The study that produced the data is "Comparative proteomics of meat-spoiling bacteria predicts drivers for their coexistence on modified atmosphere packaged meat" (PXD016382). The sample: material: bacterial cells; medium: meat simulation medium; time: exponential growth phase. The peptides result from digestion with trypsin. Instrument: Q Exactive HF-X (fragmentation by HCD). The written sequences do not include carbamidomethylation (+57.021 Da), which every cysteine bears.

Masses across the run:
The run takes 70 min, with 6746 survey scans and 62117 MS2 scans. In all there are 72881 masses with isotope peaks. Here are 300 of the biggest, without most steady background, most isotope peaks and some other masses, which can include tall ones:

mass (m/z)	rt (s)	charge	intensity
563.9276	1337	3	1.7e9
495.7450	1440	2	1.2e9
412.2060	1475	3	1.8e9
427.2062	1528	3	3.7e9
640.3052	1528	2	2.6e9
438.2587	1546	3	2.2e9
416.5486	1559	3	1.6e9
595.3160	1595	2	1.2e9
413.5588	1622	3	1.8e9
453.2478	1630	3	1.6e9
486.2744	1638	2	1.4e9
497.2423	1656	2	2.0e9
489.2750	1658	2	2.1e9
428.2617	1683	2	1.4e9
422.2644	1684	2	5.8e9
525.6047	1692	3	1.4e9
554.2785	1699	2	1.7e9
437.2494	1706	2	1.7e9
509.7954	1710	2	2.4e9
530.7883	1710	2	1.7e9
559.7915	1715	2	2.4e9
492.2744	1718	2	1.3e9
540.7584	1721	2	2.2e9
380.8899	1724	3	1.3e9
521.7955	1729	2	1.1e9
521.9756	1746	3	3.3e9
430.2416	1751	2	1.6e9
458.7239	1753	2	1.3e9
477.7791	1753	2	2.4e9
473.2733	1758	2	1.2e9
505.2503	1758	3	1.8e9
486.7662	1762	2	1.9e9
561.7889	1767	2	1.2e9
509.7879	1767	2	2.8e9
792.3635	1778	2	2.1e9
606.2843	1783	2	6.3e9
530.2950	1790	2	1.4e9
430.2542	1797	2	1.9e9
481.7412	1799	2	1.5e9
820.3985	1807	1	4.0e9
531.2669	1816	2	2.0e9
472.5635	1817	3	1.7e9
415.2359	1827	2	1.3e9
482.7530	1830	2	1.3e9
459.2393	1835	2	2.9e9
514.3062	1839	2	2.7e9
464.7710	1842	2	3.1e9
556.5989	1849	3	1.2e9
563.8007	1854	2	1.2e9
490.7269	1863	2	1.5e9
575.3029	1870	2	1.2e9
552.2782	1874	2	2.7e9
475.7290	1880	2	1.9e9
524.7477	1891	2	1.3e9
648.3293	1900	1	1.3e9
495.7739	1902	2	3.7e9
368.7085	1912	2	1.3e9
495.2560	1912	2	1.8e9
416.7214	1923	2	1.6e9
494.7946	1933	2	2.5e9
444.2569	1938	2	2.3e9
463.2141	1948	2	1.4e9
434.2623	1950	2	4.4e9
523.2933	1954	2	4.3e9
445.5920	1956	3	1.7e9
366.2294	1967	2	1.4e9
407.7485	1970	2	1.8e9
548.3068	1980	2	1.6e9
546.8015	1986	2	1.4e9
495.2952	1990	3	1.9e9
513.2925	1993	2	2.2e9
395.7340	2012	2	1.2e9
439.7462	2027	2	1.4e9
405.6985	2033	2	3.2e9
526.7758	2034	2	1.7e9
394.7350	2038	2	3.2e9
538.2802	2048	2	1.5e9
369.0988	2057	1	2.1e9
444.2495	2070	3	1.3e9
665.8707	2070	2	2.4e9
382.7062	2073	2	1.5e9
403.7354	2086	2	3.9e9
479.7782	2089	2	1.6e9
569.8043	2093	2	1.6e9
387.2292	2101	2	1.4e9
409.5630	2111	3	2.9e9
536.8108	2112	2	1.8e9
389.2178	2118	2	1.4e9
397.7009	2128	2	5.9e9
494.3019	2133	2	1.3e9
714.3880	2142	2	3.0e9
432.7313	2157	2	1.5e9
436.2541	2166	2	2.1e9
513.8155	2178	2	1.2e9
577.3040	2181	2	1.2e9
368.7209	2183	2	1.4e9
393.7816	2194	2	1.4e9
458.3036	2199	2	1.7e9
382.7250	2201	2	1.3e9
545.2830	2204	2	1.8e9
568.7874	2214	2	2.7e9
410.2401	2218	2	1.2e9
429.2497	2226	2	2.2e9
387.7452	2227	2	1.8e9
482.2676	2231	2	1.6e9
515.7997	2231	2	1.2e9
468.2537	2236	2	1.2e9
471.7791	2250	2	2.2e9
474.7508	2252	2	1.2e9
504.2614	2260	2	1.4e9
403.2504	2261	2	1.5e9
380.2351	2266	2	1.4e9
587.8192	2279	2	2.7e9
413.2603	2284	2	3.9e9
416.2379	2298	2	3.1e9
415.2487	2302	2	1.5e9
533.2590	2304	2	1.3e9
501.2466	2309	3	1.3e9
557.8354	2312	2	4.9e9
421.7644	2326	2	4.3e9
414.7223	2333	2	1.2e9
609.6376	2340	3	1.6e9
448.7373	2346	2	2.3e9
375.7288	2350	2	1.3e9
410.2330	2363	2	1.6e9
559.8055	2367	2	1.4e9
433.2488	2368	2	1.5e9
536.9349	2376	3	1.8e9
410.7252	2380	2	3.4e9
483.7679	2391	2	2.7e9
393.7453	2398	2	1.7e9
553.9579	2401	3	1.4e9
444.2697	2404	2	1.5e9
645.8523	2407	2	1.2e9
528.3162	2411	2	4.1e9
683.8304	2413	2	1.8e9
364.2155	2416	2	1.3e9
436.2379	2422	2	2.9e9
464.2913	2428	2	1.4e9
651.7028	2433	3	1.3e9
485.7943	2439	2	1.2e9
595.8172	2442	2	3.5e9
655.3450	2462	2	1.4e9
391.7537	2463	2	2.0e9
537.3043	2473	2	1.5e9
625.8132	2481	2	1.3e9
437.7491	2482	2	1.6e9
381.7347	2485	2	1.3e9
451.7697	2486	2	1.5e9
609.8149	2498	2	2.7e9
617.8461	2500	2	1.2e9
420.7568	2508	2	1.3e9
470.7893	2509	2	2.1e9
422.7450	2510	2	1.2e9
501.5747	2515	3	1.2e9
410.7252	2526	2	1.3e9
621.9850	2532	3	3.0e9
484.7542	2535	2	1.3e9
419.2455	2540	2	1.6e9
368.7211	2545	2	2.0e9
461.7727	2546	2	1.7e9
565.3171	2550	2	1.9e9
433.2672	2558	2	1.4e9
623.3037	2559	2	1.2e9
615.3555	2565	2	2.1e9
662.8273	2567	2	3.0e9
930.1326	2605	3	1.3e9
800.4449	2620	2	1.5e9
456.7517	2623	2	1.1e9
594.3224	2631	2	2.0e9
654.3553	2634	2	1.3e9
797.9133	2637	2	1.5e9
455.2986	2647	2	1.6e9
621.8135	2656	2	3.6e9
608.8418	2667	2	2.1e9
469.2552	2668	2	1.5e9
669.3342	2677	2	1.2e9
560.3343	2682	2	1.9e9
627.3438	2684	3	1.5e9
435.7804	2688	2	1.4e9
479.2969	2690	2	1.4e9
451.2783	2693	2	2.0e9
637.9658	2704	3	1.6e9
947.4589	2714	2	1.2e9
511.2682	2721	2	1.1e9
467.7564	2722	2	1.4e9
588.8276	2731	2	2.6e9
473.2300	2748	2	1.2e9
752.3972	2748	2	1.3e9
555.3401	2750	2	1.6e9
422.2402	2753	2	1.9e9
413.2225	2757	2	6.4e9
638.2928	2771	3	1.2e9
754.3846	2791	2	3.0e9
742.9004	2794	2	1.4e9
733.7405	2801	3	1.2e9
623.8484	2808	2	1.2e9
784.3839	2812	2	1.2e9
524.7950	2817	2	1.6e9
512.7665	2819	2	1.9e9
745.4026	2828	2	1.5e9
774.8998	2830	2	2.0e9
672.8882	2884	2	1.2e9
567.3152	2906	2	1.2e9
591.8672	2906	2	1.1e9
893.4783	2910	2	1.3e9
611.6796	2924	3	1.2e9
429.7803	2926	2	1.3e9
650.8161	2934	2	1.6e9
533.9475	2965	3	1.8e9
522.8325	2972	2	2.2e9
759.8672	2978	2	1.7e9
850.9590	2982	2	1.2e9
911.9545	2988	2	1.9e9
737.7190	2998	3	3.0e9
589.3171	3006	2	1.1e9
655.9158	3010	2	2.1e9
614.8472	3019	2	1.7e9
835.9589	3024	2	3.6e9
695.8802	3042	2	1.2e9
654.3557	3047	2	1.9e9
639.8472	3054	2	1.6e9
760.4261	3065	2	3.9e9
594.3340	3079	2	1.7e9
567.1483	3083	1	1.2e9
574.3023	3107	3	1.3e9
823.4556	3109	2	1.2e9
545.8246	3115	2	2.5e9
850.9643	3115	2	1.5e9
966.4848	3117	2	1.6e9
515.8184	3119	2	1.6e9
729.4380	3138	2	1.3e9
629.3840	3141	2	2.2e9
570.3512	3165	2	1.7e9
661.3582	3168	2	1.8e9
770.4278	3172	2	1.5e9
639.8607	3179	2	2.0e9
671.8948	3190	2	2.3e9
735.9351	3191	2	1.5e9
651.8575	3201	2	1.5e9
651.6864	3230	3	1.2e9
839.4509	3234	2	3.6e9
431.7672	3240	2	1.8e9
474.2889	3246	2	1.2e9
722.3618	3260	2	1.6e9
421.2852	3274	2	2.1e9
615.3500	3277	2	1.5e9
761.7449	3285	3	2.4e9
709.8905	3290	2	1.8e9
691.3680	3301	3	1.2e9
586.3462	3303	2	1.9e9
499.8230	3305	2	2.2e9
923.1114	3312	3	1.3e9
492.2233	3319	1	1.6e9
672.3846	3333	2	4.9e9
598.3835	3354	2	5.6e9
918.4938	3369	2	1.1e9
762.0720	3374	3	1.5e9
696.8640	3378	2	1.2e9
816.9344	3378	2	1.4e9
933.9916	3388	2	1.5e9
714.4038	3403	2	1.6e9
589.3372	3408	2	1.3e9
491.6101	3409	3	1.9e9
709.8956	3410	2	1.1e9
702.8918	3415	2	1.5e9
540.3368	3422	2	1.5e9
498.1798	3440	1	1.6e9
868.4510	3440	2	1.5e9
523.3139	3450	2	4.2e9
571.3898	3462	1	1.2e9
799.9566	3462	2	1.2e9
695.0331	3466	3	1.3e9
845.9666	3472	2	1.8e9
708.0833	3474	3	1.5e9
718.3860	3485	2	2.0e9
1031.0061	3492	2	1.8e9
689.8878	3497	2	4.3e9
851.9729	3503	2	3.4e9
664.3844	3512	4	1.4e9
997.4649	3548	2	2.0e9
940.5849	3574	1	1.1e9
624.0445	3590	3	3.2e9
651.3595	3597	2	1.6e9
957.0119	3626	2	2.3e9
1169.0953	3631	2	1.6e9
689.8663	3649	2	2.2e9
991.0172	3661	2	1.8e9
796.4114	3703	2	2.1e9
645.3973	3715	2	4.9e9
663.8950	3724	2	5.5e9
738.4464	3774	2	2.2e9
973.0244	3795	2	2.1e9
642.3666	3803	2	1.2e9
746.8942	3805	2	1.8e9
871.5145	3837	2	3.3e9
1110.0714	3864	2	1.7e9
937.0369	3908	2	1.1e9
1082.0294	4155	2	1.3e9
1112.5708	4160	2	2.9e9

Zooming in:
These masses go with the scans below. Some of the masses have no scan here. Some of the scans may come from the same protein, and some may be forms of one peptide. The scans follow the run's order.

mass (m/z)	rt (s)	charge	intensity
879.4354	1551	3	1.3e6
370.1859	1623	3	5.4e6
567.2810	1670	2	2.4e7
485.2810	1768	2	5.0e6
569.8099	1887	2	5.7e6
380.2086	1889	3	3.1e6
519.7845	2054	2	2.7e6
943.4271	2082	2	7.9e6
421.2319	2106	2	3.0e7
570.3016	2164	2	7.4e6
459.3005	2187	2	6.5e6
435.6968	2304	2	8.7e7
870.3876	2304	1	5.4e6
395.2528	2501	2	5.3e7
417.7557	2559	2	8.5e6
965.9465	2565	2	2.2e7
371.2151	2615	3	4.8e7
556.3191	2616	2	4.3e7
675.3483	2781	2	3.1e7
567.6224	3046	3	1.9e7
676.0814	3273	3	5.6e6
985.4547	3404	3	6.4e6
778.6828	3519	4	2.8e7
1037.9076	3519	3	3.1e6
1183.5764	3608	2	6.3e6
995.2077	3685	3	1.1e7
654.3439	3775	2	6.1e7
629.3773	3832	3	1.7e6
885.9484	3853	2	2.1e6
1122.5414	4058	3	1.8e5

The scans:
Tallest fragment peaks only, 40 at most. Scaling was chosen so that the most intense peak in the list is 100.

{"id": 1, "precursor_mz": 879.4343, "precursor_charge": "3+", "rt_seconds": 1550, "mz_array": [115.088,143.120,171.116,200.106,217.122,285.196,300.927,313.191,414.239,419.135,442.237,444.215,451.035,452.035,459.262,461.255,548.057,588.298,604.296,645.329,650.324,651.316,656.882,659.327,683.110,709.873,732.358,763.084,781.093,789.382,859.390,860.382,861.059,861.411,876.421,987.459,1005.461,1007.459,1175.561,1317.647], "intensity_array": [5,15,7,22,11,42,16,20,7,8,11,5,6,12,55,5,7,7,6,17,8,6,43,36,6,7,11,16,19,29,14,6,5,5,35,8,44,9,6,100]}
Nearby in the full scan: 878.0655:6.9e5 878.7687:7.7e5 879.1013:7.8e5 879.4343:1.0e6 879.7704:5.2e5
Candidates, best first: not identified

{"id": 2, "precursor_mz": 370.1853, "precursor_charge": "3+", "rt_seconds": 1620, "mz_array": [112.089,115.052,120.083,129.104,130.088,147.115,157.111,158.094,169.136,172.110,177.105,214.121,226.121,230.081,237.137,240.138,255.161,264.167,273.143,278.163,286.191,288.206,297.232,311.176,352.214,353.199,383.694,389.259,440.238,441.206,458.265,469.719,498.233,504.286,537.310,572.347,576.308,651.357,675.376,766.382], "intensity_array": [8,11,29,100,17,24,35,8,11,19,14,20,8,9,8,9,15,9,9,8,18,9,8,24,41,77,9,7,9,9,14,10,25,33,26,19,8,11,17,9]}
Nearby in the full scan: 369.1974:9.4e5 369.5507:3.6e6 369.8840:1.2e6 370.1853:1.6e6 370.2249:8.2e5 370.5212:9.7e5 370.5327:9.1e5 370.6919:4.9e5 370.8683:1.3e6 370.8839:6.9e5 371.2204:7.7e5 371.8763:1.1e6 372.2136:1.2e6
Candidates, best first: no confident match

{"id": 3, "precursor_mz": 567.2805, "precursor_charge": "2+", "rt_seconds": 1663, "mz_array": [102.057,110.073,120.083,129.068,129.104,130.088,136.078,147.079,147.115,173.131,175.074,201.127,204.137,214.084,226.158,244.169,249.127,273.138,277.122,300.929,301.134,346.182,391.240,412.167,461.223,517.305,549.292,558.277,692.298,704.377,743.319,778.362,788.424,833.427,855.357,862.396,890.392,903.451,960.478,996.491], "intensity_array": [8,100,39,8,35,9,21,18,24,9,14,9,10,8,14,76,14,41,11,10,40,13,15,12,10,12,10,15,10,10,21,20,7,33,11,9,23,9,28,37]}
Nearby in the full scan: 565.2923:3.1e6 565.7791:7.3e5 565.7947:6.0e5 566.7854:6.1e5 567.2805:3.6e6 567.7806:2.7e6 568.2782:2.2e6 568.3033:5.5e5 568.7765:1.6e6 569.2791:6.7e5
Candidates, best first: {"HYEQGQFPK": "99%"}
Peak identities:
110.073: imm(H)
244.169: y2
273.138: a2
301.134: b2
120.083: imm(F)
996.491: y8
129.104: y1-18
833.427: y7
147.115: y1
890.392: b7
136.078: imm(Y)
743.319: b6
558.277: prec-18^2
391.240: y3
226.158: y2-18
412.167: b3-18
704.377: y6
461.223: internal QGQF
862.396: a7
130.088: y1-17
102.057: imm(E)
Probable co-eluting peptide: SSGDGDVVEAAK [z=2] - b2 175.074, y5 517.305, y8 788.424, y9 903.451, y10 960.478

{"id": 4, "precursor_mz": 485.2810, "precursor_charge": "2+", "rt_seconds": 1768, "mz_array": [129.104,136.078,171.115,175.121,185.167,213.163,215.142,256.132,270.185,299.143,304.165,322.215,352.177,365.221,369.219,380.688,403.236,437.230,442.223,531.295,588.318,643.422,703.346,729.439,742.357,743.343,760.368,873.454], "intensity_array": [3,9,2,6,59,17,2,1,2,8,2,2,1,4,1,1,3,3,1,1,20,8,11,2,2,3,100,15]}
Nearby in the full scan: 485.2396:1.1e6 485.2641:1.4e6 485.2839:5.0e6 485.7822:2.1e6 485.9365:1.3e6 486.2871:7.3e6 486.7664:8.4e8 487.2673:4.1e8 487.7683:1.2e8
Candidates, best first: {"YYPSALKK": "60%"}
Peak identities:
136.078: imm(Y)
299.143: a2
643.422: y6
322.215: y6^2

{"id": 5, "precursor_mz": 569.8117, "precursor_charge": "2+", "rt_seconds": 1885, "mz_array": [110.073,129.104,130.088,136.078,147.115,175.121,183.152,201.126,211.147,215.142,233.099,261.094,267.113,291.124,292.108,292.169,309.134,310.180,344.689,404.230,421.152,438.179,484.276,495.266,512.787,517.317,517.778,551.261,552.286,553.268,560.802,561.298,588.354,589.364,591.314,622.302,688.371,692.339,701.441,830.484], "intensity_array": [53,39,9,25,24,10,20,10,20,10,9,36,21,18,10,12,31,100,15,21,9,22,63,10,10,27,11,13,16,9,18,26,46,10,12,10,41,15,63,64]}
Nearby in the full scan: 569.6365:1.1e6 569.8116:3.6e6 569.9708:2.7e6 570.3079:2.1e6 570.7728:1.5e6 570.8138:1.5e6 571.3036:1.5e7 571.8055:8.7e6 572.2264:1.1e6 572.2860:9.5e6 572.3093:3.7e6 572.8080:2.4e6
Candidates, best first: {"NGHELAIATGR": "99%"}
Peak identities:
830.484: y8
701.441: y7
484.276: y9^2
110.073: imm(H)
588.354: y6
309.134: b3
517.317: y5
561.298: prec-17^2
438.179: b4
267.113: internal HE
404.230: y4
291.124: b3-18
560.802: prec-18^2
551.261: b5
175.121: y1
622.302: b6
512.787: y10^2
292.108: b3-17
421.152: b4-17

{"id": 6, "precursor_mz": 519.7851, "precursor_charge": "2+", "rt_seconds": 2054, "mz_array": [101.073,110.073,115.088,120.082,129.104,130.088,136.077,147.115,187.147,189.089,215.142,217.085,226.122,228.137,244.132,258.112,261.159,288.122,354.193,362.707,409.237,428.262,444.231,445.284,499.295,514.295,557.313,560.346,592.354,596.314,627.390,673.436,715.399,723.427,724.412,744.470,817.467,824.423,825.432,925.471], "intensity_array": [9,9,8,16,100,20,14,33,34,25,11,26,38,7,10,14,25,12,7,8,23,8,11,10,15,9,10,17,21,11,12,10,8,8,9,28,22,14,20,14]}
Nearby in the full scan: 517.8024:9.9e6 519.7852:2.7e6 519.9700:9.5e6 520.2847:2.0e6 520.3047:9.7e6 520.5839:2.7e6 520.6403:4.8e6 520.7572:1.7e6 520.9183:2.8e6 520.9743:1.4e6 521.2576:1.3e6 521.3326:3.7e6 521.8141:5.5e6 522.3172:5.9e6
Candidates, best first: {"ITDLTYQGK": "99%"}
Peak identities:
129.104: y1-18
187.147: a2
147.115: y1
130.088: y1-17
824.423: y7
925.471: y8
136.077: imm(Y)
215.142: b2
596.314: y5
101.073: imm(Q)
Probable co-eluting peptide: KGEALKNPQFAINK [z=3] - y2 261.159, y4 445.284, b5 499.295, y5 592.354, b6 627.390, y7 817.467

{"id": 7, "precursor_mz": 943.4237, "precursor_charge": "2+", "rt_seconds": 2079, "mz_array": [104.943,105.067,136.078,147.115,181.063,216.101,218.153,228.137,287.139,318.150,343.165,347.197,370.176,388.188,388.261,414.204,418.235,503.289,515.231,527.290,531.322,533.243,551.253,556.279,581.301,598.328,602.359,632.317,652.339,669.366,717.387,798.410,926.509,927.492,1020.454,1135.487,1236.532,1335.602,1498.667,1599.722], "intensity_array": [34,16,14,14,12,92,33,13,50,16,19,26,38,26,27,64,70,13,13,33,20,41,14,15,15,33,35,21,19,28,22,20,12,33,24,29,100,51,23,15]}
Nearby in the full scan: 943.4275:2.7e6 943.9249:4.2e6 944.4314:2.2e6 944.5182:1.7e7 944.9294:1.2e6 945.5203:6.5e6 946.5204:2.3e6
Candidates, best first: {"SQATYVTDNCNEDGIAK": "90%"}
Peak identities:
1236.532: y11
216.101: b2
1335.602: y12
287.139: b3
533.243: b5-18
370.176: b4-18
218.153: y2
1135.487: y10
388.261: y4
388.188: b4
1020.454: y9
1498.667: y13
632.317: b6-18
1599.722: y14
551.253: b5
147.115: y1
136.078: imm(Y)
503.289: y5

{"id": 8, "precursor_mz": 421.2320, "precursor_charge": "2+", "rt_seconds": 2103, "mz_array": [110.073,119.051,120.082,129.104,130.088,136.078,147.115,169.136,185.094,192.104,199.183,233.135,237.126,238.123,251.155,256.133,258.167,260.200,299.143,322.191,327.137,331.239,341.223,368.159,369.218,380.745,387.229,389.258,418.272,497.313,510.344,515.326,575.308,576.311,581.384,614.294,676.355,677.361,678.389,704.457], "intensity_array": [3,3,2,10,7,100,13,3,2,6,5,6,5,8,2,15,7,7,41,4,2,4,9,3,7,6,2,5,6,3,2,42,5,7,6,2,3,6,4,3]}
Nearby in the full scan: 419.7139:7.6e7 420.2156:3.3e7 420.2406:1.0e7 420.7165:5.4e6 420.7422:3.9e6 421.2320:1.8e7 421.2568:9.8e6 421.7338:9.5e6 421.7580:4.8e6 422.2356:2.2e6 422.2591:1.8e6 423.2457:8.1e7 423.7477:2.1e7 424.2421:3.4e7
Candidates, best first: {"YYPSALK": "99%"}
Peak identities:
136.078: imm(Y)
515.326: y5
299.143: a2
256.133: internal PSA
147.115: y1
129.104: y1-18
238.123: internal PSA-18
369.218: internal PSAL
258.167: y5^2
130.088: y1-17
260.200: y2
418.272: y4
331.239: y3
678.389: y6
497.313: y5-18
185.094: internal PS
327.137: b2

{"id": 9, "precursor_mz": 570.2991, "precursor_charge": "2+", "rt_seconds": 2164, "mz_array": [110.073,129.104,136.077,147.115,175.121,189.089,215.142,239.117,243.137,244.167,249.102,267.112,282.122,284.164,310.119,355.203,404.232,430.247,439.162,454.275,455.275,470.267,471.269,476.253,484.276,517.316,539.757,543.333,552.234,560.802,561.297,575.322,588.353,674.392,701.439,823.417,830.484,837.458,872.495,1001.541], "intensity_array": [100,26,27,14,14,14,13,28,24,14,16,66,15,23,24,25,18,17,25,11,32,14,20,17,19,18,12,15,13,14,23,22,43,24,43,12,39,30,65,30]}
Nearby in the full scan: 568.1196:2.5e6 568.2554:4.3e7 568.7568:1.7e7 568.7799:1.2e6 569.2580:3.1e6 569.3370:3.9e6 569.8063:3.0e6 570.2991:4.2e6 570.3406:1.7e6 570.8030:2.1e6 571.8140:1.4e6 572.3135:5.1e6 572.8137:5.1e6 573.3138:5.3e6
Relative to scan 5, the neutral mass is about 0.97 Da heavier. Recurring here: that scan's y1, y4, y5, y6, y7, y8 and y9^2. Moved by the same mass: scan 5's b4 to 439.162.
Candidates, best first: {"N[Deamidated]GHELAIATGR": "95%"}
Peak identities:
110.073: imm(H)
701.439: y7
588.353: y6
830.484: y8
439.162: b4
310.119: b3
561.297: prec-18^2
484.276: y9^2
404.232: y4
517.316: y5
282.122: a3
175.121: y1

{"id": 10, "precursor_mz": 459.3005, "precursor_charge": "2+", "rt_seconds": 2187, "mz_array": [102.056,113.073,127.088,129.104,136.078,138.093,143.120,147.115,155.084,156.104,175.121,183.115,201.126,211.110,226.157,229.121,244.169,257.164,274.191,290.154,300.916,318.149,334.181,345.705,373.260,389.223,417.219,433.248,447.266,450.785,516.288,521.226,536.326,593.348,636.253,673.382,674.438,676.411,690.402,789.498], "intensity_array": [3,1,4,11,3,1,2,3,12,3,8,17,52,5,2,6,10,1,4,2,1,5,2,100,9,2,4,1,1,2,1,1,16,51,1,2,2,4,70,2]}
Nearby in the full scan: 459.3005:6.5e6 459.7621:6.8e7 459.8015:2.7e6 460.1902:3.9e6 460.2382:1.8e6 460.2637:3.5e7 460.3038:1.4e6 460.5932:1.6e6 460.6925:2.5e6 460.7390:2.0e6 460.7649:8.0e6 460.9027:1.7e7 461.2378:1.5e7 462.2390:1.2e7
Candidates, best first: {"KLAVYVPK": "90%"}
Peak identities:
244.169: y2
676.411: y6
136.078: imm(Y)
147.115: y1
789.498: y7
226.157: y2-18
450.785: prec-17^2

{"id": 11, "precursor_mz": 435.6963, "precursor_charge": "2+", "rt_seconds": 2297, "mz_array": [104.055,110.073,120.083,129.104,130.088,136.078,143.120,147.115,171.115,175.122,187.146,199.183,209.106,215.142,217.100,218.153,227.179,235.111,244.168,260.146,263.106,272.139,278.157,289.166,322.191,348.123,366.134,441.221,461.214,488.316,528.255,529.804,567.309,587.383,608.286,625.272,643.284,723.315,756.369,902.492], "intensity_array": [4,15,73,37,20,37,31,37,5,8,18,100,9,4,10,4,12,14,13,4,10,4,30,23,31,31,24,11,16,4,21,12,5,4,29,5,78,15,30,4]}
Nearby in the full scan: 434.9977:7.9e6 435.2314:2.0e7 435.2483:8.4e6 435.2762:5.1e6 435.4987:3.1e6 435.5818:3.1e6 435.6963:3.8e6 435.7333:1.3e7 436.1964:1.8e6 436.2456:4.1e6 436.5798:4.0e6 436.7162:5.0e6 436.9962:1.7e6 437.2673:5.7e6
Candidates, best first: {"FDFGDNR": "99%"}
Peak identities:
120.083: imm(F)
608.286: y5
289.166: y2
461.214: y4
723.315: y6
235.111: a2
263.106: b2
175.122: y1
272.139: y2-17

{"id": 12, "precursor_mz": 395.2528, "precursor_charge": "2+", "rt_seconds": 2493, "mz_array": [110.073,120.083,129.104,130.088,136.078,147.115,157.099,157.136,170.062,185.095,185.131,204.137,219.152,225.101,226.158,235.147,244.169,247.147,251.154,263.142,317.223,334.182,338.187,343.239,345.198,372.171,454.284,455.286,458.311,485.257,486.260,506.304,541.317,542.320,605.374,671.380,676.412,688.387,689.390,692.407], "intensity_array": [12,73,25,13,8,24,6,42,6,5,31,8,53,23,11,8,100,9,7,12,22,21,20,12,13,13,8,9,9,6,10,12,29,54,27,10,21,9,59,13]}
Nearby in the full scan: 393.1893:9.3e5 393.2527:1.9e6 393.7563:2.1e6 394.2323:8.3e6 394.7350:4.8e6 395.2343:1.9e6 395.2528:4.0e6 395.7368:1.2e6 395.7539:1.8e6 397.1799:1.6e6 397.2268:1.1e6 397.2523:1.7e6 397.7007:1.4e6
Against scan 10, this peptide measures about 128.10 Da lighter. The peaks in common include scan 10's y1, y2 and y6.
Candidates, best first: {"LAVYVPK": "99%"}
Peak identities:
244.169: y2
157.136: a2
185.131: b2
605.374: y5
129.104: y1-18
147.115: y1
676.412: y6
334.182: internal AVY
130.088: y1-17
343.239: y3
506.304: y4
226.158: y2-18
136.078: imm(Y)

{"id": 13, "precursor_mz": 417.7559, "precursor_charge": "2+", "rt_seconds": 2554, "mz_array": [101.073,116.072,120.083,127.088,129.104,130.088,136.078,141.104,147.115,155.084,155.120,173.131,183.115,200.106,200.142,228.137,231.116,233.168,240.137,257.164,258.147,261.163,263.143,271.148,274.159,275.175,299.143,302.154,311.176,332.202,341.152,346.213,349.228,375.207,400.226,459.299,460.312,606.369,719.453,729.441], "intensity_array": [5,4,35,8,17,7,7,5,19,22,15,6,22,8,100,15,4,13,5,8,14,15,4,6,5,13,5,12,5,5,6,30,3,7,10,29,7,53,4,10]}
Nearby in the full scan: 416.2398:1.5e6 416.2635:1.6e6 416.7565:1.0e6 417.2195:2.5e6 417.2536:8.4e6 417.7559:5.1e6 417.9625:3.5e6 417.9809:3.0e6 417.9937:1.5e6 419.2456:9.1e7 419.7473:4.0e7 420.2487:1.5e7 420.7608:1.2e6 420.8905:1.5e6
Candidates, best first: {"NLFLAQK picked at isotope +1": "99%"}
Peak identities:
200.142: a2
606.369: y5
120.083: imm(F)
346.213: y3
459.299: y4
147.115: y1
129.104: y1-18
228.137: b2
261.163: internal LF
258.147: y2-17
275.175: y2
233.168: internal LF-28
257.164: y2-18
200.106: internal AQ
130.088: y1-17
375.207: b3
101.073: imm(Q)
332.202: internal FLA
719.453: y6

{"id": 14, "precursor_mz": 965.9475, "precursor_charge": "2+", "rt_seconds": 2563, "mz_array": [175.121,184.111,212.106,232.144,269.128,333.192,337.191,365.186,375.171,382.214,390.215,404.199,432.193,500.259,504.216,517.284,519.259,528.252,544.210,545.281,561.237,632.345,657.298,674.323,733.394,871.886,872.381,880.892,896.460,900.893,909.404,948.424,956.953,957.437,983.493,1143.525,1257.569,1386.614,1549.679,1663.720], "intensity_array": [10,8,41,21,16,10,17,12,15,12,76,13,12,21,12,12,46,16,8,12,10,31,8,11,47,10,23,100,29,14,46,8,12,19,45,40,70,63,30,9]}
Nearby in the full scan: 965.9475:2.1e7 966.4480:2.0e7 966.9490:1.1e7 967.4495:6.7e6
Candidates, best first: {"IGPNYENCSYTLEGTGR": "99%"}
Peak identities:
880.892: y15^2
390.215: y4
1257.569: y11
1386.614: y12
733.394: y7
519.259: y5
909.404: y16^2
983.493: y9
212.106: internal PN
1143.525: y10
632.345: y6
1549.679: y13
896.460: y8
872.381: y15-17^2
232.144: y2
957.437: prec-17^2
528.252: b5-17
269.128: internal GPN
375.171: internal PNY
900.893: y16-17^2
517.284: a5
382.214: b4
545.281: b5
365.186: b4-17
504.216: internal PNYE
432.193: internal GPNY
674.323: b6
333.192: y3
871.886: y15-18^2
175.121: y1
1663.720: y14
657.298: b6-17
184.111: internal PN-28

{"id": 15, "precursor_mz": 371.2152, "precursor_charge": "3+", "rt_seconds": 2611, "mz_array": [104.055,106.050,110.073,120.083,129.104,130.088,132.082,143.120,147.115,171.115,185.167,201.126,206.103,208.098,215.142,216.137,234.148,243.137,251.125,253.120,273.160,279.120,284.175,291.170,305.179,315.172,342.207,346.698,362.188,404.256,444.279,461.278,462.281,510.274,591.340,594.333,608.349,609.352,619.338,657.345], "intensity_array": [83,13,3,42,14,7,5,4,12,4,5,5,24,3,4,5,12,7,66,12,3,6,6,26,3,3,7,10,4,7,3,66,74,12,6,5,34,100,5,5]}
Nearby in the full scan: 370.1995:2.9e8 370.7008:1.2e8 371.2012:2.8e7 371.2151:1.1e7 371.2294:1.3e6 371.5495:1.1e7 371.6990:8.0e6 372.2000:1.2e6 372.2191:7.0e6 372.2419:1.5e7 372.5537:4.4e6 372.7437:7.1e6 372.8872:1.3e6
Candidates, best first: {"IEVIFPEHK": "90%"}
Peak identities:
120.083: imm(F)
129.104: y1-18
147.115: y1
510.274: y4
243.137: b2
342.207: b3
130.088: y1-17
284.175: y2
657.345: y5
215.142: a2
110.073: imm(H)
Probable co-eluting peptide: MFGLGSK [z=2] - y2 234.148, b2 279.120, y3 291.170, y4 404.256, y5 461.278, y6 608.349

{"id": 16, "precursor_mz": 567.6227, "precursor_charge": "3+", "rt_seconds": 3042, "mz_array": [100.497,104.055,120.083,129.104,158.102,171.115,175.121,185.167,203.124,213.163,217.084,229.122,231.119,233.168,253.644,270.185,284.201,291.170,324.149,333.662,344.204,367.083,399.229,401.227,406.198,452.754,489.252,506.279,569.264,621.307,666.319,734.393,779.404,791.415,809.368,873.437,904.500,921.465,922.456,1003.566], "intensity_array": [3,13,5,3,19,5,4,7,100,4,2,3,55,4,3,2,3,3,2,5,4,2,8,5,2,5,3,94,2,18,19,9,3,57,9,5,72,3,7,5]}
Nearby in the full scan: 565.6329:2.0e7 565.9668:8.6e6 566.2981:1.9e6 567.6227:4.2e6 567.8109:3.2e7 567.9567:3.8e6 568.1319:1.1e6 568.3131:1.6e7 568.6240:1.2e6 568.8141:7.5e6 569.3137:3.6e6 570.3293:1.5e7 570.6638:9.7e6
Candidates, best first: {"WHDVGVDILPYDGSK": "90%"}
Peak identities:
666.319: y6
809.368: b7
922.456: b8
333.662: y6^2
291.170: y3
129.104: y1-18
779.404: y7
569.264: y5
406.198: y4
324.149: b2
Probable co-eluting peptide: MVLGLDPAYR [z=2] - y1 175.121, b2 231.119, b3 344.204, b4 401.227, y4 506.279, y5 621.307, y6 734.393, y7 791.415, y8 904.500, y9 1003.566

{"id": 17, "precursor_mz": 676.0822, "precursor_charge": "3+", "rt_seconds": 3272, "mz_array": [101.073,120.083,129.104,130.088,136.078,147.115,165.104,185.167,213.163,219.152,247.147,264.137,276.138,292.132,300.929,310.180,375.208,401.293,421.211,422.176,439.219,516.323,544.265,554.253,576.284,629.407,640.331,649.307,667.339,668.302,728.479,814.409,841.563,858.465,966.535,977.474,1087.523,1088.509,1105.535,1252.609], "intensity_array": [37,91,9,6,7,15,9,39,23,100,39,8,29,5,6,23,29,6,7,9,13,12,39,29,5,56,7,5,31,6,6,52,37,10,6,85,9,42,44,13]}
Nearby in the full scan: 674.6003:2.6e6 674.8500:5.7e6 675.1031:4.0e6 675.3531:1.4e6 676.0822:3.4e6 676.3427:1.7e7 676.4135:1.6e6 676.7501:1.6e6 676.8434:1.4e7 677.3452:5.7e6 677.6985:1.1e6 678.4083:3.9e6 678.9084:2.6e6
Candidates, best first: no reliable match

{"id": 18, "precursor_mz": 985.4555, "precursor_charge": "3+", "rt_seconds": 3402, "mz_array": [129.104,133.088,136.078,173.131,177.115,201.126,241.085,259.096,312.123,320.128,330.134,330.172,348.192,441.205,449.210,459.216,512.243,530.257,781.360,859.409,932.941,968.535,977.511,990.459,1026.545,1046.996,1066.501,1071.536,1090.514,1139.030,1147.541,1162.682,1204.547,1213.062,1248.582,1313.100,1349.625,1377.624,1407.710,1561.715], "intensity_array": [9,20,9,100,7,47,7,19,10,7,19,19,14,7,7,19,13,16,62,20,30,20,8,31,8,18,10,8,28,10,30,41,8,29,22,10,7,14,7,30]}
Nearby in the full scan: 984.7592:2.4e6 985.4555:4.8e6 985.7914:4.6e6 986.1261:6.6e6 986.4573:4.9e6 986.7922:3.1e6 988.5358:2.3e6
Candidates, best first: {"SIEEAMNSIDFGVPDYDREFYQSNK": "99%"}
Peak identities:
173.131: a2
781.360: y12^2
201.126: b2
990.459: y16^2
1147.541: y19^2
932.941: y15^2
1561.715: y12
1213.062: y20^2
1090.514: y18^2
1248.582: y21^2
859.409: y14^2
259.096: internal EE
459.216: b4
330.134: internal EEA
330.172: b3
1046.996: y17^2
530.257: b5
1377.624: y23^2
348.192: y3
512.243: b5-18
1313.100: y22^2
1139.030: y19-17^2
312.123: internal EEA-18
136.078: imm(Y)
129.104: y1-18
1071.536: y8
1204.547: y20-17^2
320.128: internal DFG
441.205: b4-18
449.210: y7-18^2
1349.625: y10
241.085: internal EE-18

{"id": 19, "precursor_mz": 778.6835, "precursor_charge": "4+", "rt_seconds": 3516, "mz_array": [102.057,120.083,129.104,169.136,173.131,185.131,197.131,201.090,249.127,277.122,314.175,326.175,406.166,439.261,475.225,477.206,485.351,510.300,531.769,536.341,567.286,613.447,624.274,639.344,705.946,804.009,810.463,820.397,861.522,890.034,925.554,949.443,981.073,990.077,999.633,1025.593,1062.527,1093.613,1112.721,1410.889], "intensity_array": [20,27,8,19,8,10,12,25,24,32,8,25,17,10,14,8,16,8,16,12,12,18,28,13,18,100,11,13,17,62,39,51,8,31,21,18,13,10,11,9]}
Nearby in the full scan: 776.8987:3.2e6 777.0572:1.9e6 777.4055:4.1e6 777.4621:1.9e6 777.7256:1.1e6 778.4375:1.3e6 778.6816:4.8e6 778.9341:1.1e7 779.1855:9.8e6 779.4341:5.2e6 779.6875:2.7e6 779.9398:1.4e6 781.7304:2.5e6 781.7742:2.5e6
Candidates, best first: {"FEEFAPVELAEAGDPVGLQIGTLDKPIKK": "99%"}
Peak identities:
804.009: y15^2
890.034: y17^2
949.443: b8
925.554: y18^2
277.122: b2
990.077: y19^2
624.274: b5
120.083: imm(F)
201.090: internal AE
326.175: internal PVE
249.127: a2
999.633: y9
102.057: imm(E)
169.136: internal PV-28
705.946: y13^2
1025.593: y20^2
613.447: y5
861.522: y16^2
406.166: b3
485.351: y4
639.344: internal PVELAE
1062.527: b9
820.397: b7
197.131: internal PV
536.341: y15^3
1112.721: y10
439.261: internal PVEL
185.131: internal LA
1410.889: y13
314.175: internal ELA
477.206: internal EEFA
981.073: y19-18^2
129.104: y1-18
510.300: internal PVELA

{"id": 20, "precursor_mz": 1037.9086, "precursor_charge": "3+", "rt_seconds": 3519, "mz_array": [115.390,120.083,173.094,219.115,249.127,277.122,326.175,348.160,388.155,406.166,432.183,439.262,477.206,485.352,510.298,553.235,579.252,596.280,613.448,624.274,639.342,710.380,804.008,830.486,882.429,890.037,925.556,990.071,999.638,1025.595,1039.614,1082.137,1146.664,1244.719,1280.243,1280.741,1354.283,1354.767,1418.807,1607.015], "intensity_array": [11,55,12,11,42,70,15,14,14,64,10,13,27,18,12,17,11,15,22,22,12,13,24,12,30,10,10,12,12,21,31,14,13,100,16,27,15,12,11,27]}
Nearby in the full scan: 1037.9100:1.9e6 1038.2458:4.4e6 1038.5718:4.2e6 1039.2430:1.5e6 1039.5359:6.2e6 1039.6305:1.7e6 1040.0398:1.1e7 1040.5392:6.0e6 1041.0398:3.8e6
Same neutral mass as scan 19, in a different charge state and at about the same time. The peaks in common include that scan's y4, y5, y9, y15^2, y17^2, y18^2, y19^2 and y20^2.
Candidates, best first: {"FEEFAPVELAEAGDPVGLQIGTLDKPIKK": "99%"}
Peak identities:
1244.719: y24^2
277.122: b2
406.166: b3
120.083: imm(F)
249.127: a2
1280.741: y25^2 isotope
1607.015: y15
477.206: internal EEFA
804.008: y15^2
624.274: b5
613.448: y5
1025.595: y20^2
485.352: y4
553.235: b4
1280.243: y25^2
596.280: a5
326.175: internal PVE
348.160: internal EFA
388.155: b3-18
1082.137: y21^2
1146.664: y22^2
439.262: internal PVEL
999.638: y9
510.298: internal PVELA
639.342: internal PVELAE
990.071: y19^2
219.115: internal FA
925.556: y18^2
890.037: y17^2

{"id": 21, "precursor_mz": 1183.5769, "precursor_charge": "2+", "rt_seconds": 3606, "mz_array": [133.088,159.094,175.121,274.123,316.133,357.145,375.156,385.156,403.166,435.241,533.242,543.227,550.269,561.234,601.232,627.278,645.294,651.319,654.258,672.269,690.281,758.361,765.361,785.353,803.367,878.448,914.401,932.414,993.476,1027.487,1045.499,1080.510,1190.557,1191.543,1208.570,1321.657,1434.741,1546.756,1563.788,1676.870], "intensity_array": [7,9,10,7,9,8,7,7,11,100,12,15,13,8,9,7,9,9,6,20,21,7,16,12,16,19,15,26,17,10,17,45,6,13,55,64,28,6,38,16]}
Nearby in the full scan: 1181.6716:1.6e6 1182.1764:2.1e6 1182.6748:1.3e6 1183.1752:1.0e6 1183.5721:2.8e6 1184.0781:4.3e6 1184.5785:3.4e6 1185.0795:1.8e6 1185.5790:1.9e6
Candidates, best first: {"ASESWEIEIIQSDLNTDPYR": "99%"}
Peak identities:
435.241: y3
1321.657: y11
1208.570: y10
1080.510: y9
1563.788: y13
1434.741: y12
932.414: b8
690.281: b6
672.269: b6-18
878.448: y7
1045.499: b9
993.476: y8
765.361: y6
1676.870: y14
803.367: b7
543.227: b5-18
914.401: b8-18
550.269: y4
1191.543: y10-17
533.242: y4-17
785.353: b7-18
403.166: internal ESW
175.121: y1
1027.487: b9-18
651.319: y5
316.133: internal WE
159.094: imm(W)
561.234: b5
357.145: b4-18
274.123: internal SW
375.156: b4
385.156: internal ESW-18
1190.557: y10-18
1546.756: y13-17

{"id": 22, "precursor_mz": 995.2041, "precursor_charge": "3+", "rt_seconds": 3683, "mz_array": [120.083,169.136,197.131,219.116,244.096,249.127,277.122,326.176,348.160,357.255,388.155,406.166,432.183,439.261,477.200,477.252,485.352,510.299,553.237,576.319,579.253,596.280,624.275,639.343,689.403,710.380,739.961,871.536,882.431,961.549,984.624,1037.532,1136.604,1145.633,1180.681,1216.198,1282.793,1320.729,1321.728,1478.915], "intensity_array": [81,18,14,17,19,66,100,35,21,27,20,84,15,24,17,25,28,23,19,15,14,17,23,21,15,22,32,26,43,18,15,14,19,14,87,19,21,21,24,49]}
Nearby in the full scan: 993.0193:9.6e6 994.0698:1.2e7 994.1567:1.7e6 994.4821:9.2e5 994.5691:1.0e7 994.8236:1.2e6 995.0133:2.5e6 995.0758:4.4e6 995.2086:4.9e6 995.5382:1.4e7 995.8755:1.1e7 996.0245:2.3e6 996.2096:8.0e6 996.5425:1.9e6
Against scan 20, this peptide measures about 128.11 Da lighter. The peaks in common include scan 20's b2, b3, b4 and b5. Moved by the same mass, divided by the ion's charge: scan 20's y9 to 871.536 (y8 here), y15 to 1478.915 (y14 here), y15^2 to 739.961 (y14^2 here), y20^2 to 961.549 (y19^2 here), y24^2 to 1180.681 (y23^2 here).
Candidates, best first: {"FEEFAPVELAEAGDPVGLQIGTLDKPIK": "90%"}
Peak identities:
277.122: b2
1180.681: y23^2
406.166: b3
120.083: imm(F)
249.127: a2
1478.915: y14
326.176: internal PVE
739.961: y14^2
485.352: y4
357.255: y3
871.536: y8
439.261: internal PVEL
624.275: b5
510.299: internal PVELA
639.343: internal PVELAE
348.160: internal EFA
1282.793: y12
388.155: b3-18
553.237: b4
244.096: internal AGD
1216.198: y24^2
961.549: y19^2
169.136: internal PV-28
219.116: internal FA
596.280: a5
984.624: y9
197.131: internal PV

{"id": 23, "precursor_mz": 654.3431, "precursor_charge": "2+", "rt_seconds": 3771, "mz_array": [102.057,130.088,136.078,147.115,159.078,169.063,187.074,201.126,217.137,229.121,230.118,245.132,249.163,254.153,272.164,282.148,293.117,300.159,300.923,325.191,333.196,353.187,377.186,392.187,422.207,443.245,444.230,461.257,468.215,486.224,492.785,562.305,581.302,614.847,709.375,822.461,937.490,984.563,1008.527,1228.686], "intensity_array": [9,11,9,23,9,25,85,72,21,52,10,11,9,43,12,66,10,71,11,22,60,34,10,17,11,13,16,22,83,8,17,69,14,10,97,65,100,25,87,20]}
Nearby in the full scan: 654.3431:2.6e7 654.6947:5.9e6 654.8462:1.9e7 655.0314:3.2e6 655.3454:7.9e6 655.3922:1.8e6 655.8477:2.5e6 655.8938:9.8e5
Candidates, best first: {"EGLADLFTQWK": "99%"}
Peak identities:
937.490: y7
709.375: y5
1008.527: y8
187.074: b2
468.215: b5-18
201.126: internal DL-28
300.159: b3
562.305: y4
282.148: b3-18
822.461: y6
333.196: y2
229.121: internal DL
353.187: b4-18
169.063: b2-18
147.115: y1
461.257: y3
444.230: y3-17
581.302: b6-18
443.245: y3-18
272.164: a3
130.088: y1-17
230.118: internal TQ
377.186: internal FTQ
159.078: a2
102.057: a1
486.224: b5

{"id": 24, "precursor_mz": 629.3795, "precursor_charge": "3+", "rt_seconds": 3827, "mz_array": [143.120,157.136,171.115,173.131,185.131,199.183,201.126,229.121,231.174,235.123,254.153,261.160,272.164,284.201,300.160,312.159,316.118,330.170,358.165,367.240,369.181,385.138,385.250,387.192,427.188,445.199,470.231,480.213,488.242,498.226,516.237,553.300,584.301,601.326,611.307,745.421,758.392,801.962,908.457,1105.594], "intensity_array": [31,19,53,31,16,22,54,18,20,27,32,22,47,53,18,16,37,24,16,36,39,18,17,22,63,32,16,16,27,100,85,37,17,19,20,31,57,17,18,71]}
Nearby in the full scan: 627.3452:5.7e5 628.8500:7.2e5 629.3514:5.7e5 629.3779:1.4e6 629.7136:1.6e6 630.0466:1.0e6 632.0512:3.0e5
Candidates, best first: {"VAILGLTIPHIPVWDGGK": "90%"}
Peak identities:
1105.594: y10
758.392: y7
171.115: b2
284.201: b3
272.164: internal GLT
553.300: y10^2
254.153: internal GLT-18
143.120: a2
745.421: y14^2
261.160: y3
601.326: y11-17^2
385.250: internal LGLT
801.962: y15^2

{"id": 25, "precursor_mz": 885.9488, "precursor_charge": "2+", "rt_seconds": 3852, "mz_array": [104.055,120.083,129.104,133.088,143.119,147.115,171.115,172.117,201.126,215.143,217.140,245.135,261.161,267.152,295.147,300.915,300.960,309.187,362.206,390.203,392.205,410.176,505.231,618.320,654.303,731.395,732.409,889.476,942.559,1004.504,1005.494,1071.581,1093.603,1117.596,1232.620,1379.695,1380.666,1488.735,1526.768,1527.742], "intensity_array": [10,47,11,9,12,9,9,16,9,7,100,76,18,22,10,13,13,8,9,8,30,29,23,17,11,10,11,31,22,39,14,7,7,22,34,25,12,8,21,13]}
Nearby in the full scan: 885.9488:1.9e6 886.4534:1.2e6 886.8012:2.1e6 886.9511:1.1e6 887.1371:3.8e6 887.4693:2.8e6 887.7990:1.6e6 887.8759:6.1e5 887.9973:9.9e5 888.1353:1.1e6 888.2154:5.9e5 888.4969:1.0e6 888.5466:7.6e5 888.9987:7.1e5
Candidates, best first: {"MIFFDIDGTLLDENK": "99%"}
Peak identities:
217.140: a2
245.135: b2
120.083: imm(F)
1004.504: y9
1232.620: y11
889.476: y8
392.205: b3
410.176: internal FFD
1379.695: y12
505.231: y4
1117.596: y10
267.152: internal FF-28
1526.768: y13
261.161: y2
618.320: y5
129.104: y1-18
654.303: b5
295.147: internal FF
104.055: imm(M)
731.395: y6
147.115: y1
390.203: y3
215.143: internal TL

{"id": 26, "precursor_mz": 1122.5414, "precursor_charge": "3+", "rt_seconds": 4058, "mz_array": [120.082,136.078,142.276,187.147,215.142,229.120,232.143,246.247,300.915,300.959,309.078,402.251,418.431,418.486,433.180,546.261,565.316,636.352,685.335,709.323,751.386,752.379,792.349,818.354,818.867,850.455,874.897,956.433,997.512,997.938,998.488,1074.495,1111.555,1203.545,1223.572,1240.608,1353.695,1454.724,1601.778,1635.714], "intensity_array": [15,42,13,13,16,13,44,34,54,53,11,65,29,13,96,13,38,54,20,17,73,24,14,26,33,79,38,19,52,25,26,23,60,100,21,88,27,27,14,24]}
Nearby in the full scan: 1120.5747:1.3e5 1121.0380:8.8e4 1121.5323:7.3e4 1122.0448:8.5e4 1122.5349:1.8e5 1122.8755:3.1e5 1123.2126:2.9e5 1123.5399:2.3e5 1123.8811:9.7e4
Candidates, best first: {"ALFESHPYEEPGYDLYTIENFVDAYGLGR": "99%"}
Peak identities:
1203.545: b10
1240.608: y11
850.455: y8
751.386: y7
402.251: y4
1111.555: y10
636.352: y6
997.512: y9
232.143: y2
136.078: imm(Y)
874.897: b15^2
565.316: y5
1454.724: y13
1353.695: y12
818.354: b14^2
997.938: b17-18^2
1635.714: b14
1074.495: b9
1223.572: y11-17
685.335: b6
956.433: b16^2
709.323: internal PGYDLY
215.142: internal TI
120.082: imm(F)
229.120: internal DL
187.147: internal TI-28
546.261: internal PGYDL

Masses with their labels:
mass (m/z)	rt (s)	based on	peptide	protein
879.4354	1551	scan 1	not assigned	-
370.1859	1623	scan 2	not assigned	-
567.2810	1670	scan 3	HYEQGQFPK	Cof-type HAD-IIB family hydrolase (A0A2R8A0X2)
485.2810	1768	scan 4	YYPSALKK (uncertain)	GTP cyclohydrolase 1 type 2 homolog (A0A7Z8CXW9), if the peptide is right
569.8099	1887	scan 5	NGHELAIATGR	Cof-type HAD-IIB family hydrolase (A0A2R8A0X2)
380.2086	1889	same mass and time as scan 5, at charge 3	NGHELAIATGR	Cof-type HAD-IIB family hydrolase (A0A2R8A0X2)
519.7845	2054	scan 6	ITDLTYQGK	Multifunctional 2',3'-cyclic-nucleotide 2'-phosphodiesterase/5'-nucleotidase/3'-nucleotidase (A0A7Z8D091)
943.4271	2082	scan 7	SQATYVTDNCNEDGIAK	Cof-type HAD-IIB family hydrolase (A0A2R8A0X2)
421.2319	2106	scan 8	YYPSALK	GTP cyclohydrolase 1 type 2 homolog (A0A7Z8CXW9)
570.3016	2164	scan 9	N[Deamidated]GHELAIATGR	Cof-type HAD-IIB family hydrolase (A0A2R8A0X2)
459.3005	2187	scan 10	KLAVYVPK	GTP cyclohydrolase 1 type 2 homolog (A0A7Z8CXW9)
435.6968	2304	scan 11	FDFGDNR	UPF0297 protein CKN69_11375 (A0A2R8A0Z0)
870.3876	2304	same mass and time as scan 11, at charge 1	FDFGDNR	UPF0297 protein CKN69_11375 (A0A2R8A0Z0)
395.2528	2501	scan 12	LAVYVPK	GTP cyclohydrolase 1 type 2 homolog (A0A7Z8CXW9)
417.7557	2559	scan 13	NLFLAQK picked at isotope +1	Cof-type HAD-IIB family hydrolase (A0A2R8A0X2)
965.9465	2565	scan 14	IGPNYENCSYTLEGTGR	GTP cyclohydrolase 1 type 2 homolog (A0A7Z8CXW9)
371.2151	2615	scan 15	IEVIFPEHK	GTP cyclohydrolase 1 type 2 homolog (A0A7Z8CXW9)
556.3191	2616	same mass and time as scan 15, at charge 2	IEVIFPEHK	GTP cyclohydrolase 1 type 2 homolog (A0A7Z8CXW9)
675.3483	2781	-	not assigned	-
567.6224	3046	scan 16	WHDVGVDILPYDGSK	Cof-type HAD-IIB family hydrolase (A0A2R8A0X2)
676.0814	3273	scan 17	not assigned	-
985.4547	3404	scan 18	SIEEAMNSIDFGVPDYDREFYQSNK	Cof-type HAD-IIB family hydrolase (A0A2R8A0X2)
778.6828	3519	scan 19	FEEFAPVELAEAGDPVGLQIGTLDKPIKK	GTP cyclohydrolase 1 type 2 homolog (A0A7Z8CXW9)
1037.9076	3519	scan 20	FEEFAPVELAEAGDPVGLQIGTLDKPIKK	GTP cyclohydrolase 1 type 2 homolog (A0A7Z8CXW9)
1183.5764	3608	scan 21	ASESWEIEIIQSDLNTDPYR	GTP cyclohydrolase 1 type 2 homolog (A0A7Z8CXW9)
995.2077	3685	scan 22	FEEFAPVELAEAGDPVGLQIGTLDKPIK	GTP cyclohydrolase 1 type 2 homolog (A0A7Z8CXW9)
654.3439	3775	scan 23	EGLADLFTQWK	GTP cyclohydrolase 1 type 2 homolog (A0A7Z8CXW9)
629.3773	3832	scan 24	VAILGLTIPHIPVWDGGK	Multifunctional 2',3'-cyclic-nucleotide 2'-phosphodiesterase/5'-nucleotidase/3'-nucleotidase (A0A7Z8D091)
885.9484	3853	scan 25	MIFFDIDGTLLDENK	Cof-type HAD-IIB family hydrolase (A0A2R8A0X2)
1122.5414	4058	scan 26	ALFESHPYEEPGYDLYTIENFVDAYGLGR	GTP cyclohydrolase 1 type 2 homolog (A0A7Z8CXW9)

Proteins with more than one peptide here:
- Scans 3, 5, 7, 9, 13, 16, 18 and 25: 7 peptides of Cof-type HAD-IIB family hydrolase (CKN69_11285, A0A2R8A0X2). These scans cover residues 5-19, 35-52, 119-143, 158-166, 172-186 and 235-251 of its 259 residues.
- Scans 6 and 24: 2 peptides of Multifunctional 2',3'-cyclic-nucleotide 2'-phosphodiesterase/5'-nucleotidase/3'-nucleotidase (CKN69_03320, A0A7Z8D091). These scans cover residues 252-269 and 553-561 of its 1313 residues.
- Scans 8, 10, 12, 14, 15, 19, 20, 21, 22, 23 and 26: 10 peptides of GTP cyclohydrolase 1 type 2 homolog (CKN69_09840, A0A7Z8CXW9). These scans cover residues 13-41, 138-145, 163-179, 204-212, 219-247, 297-303 and 342-372 of its 374 residues. Scan 4 may belong here too.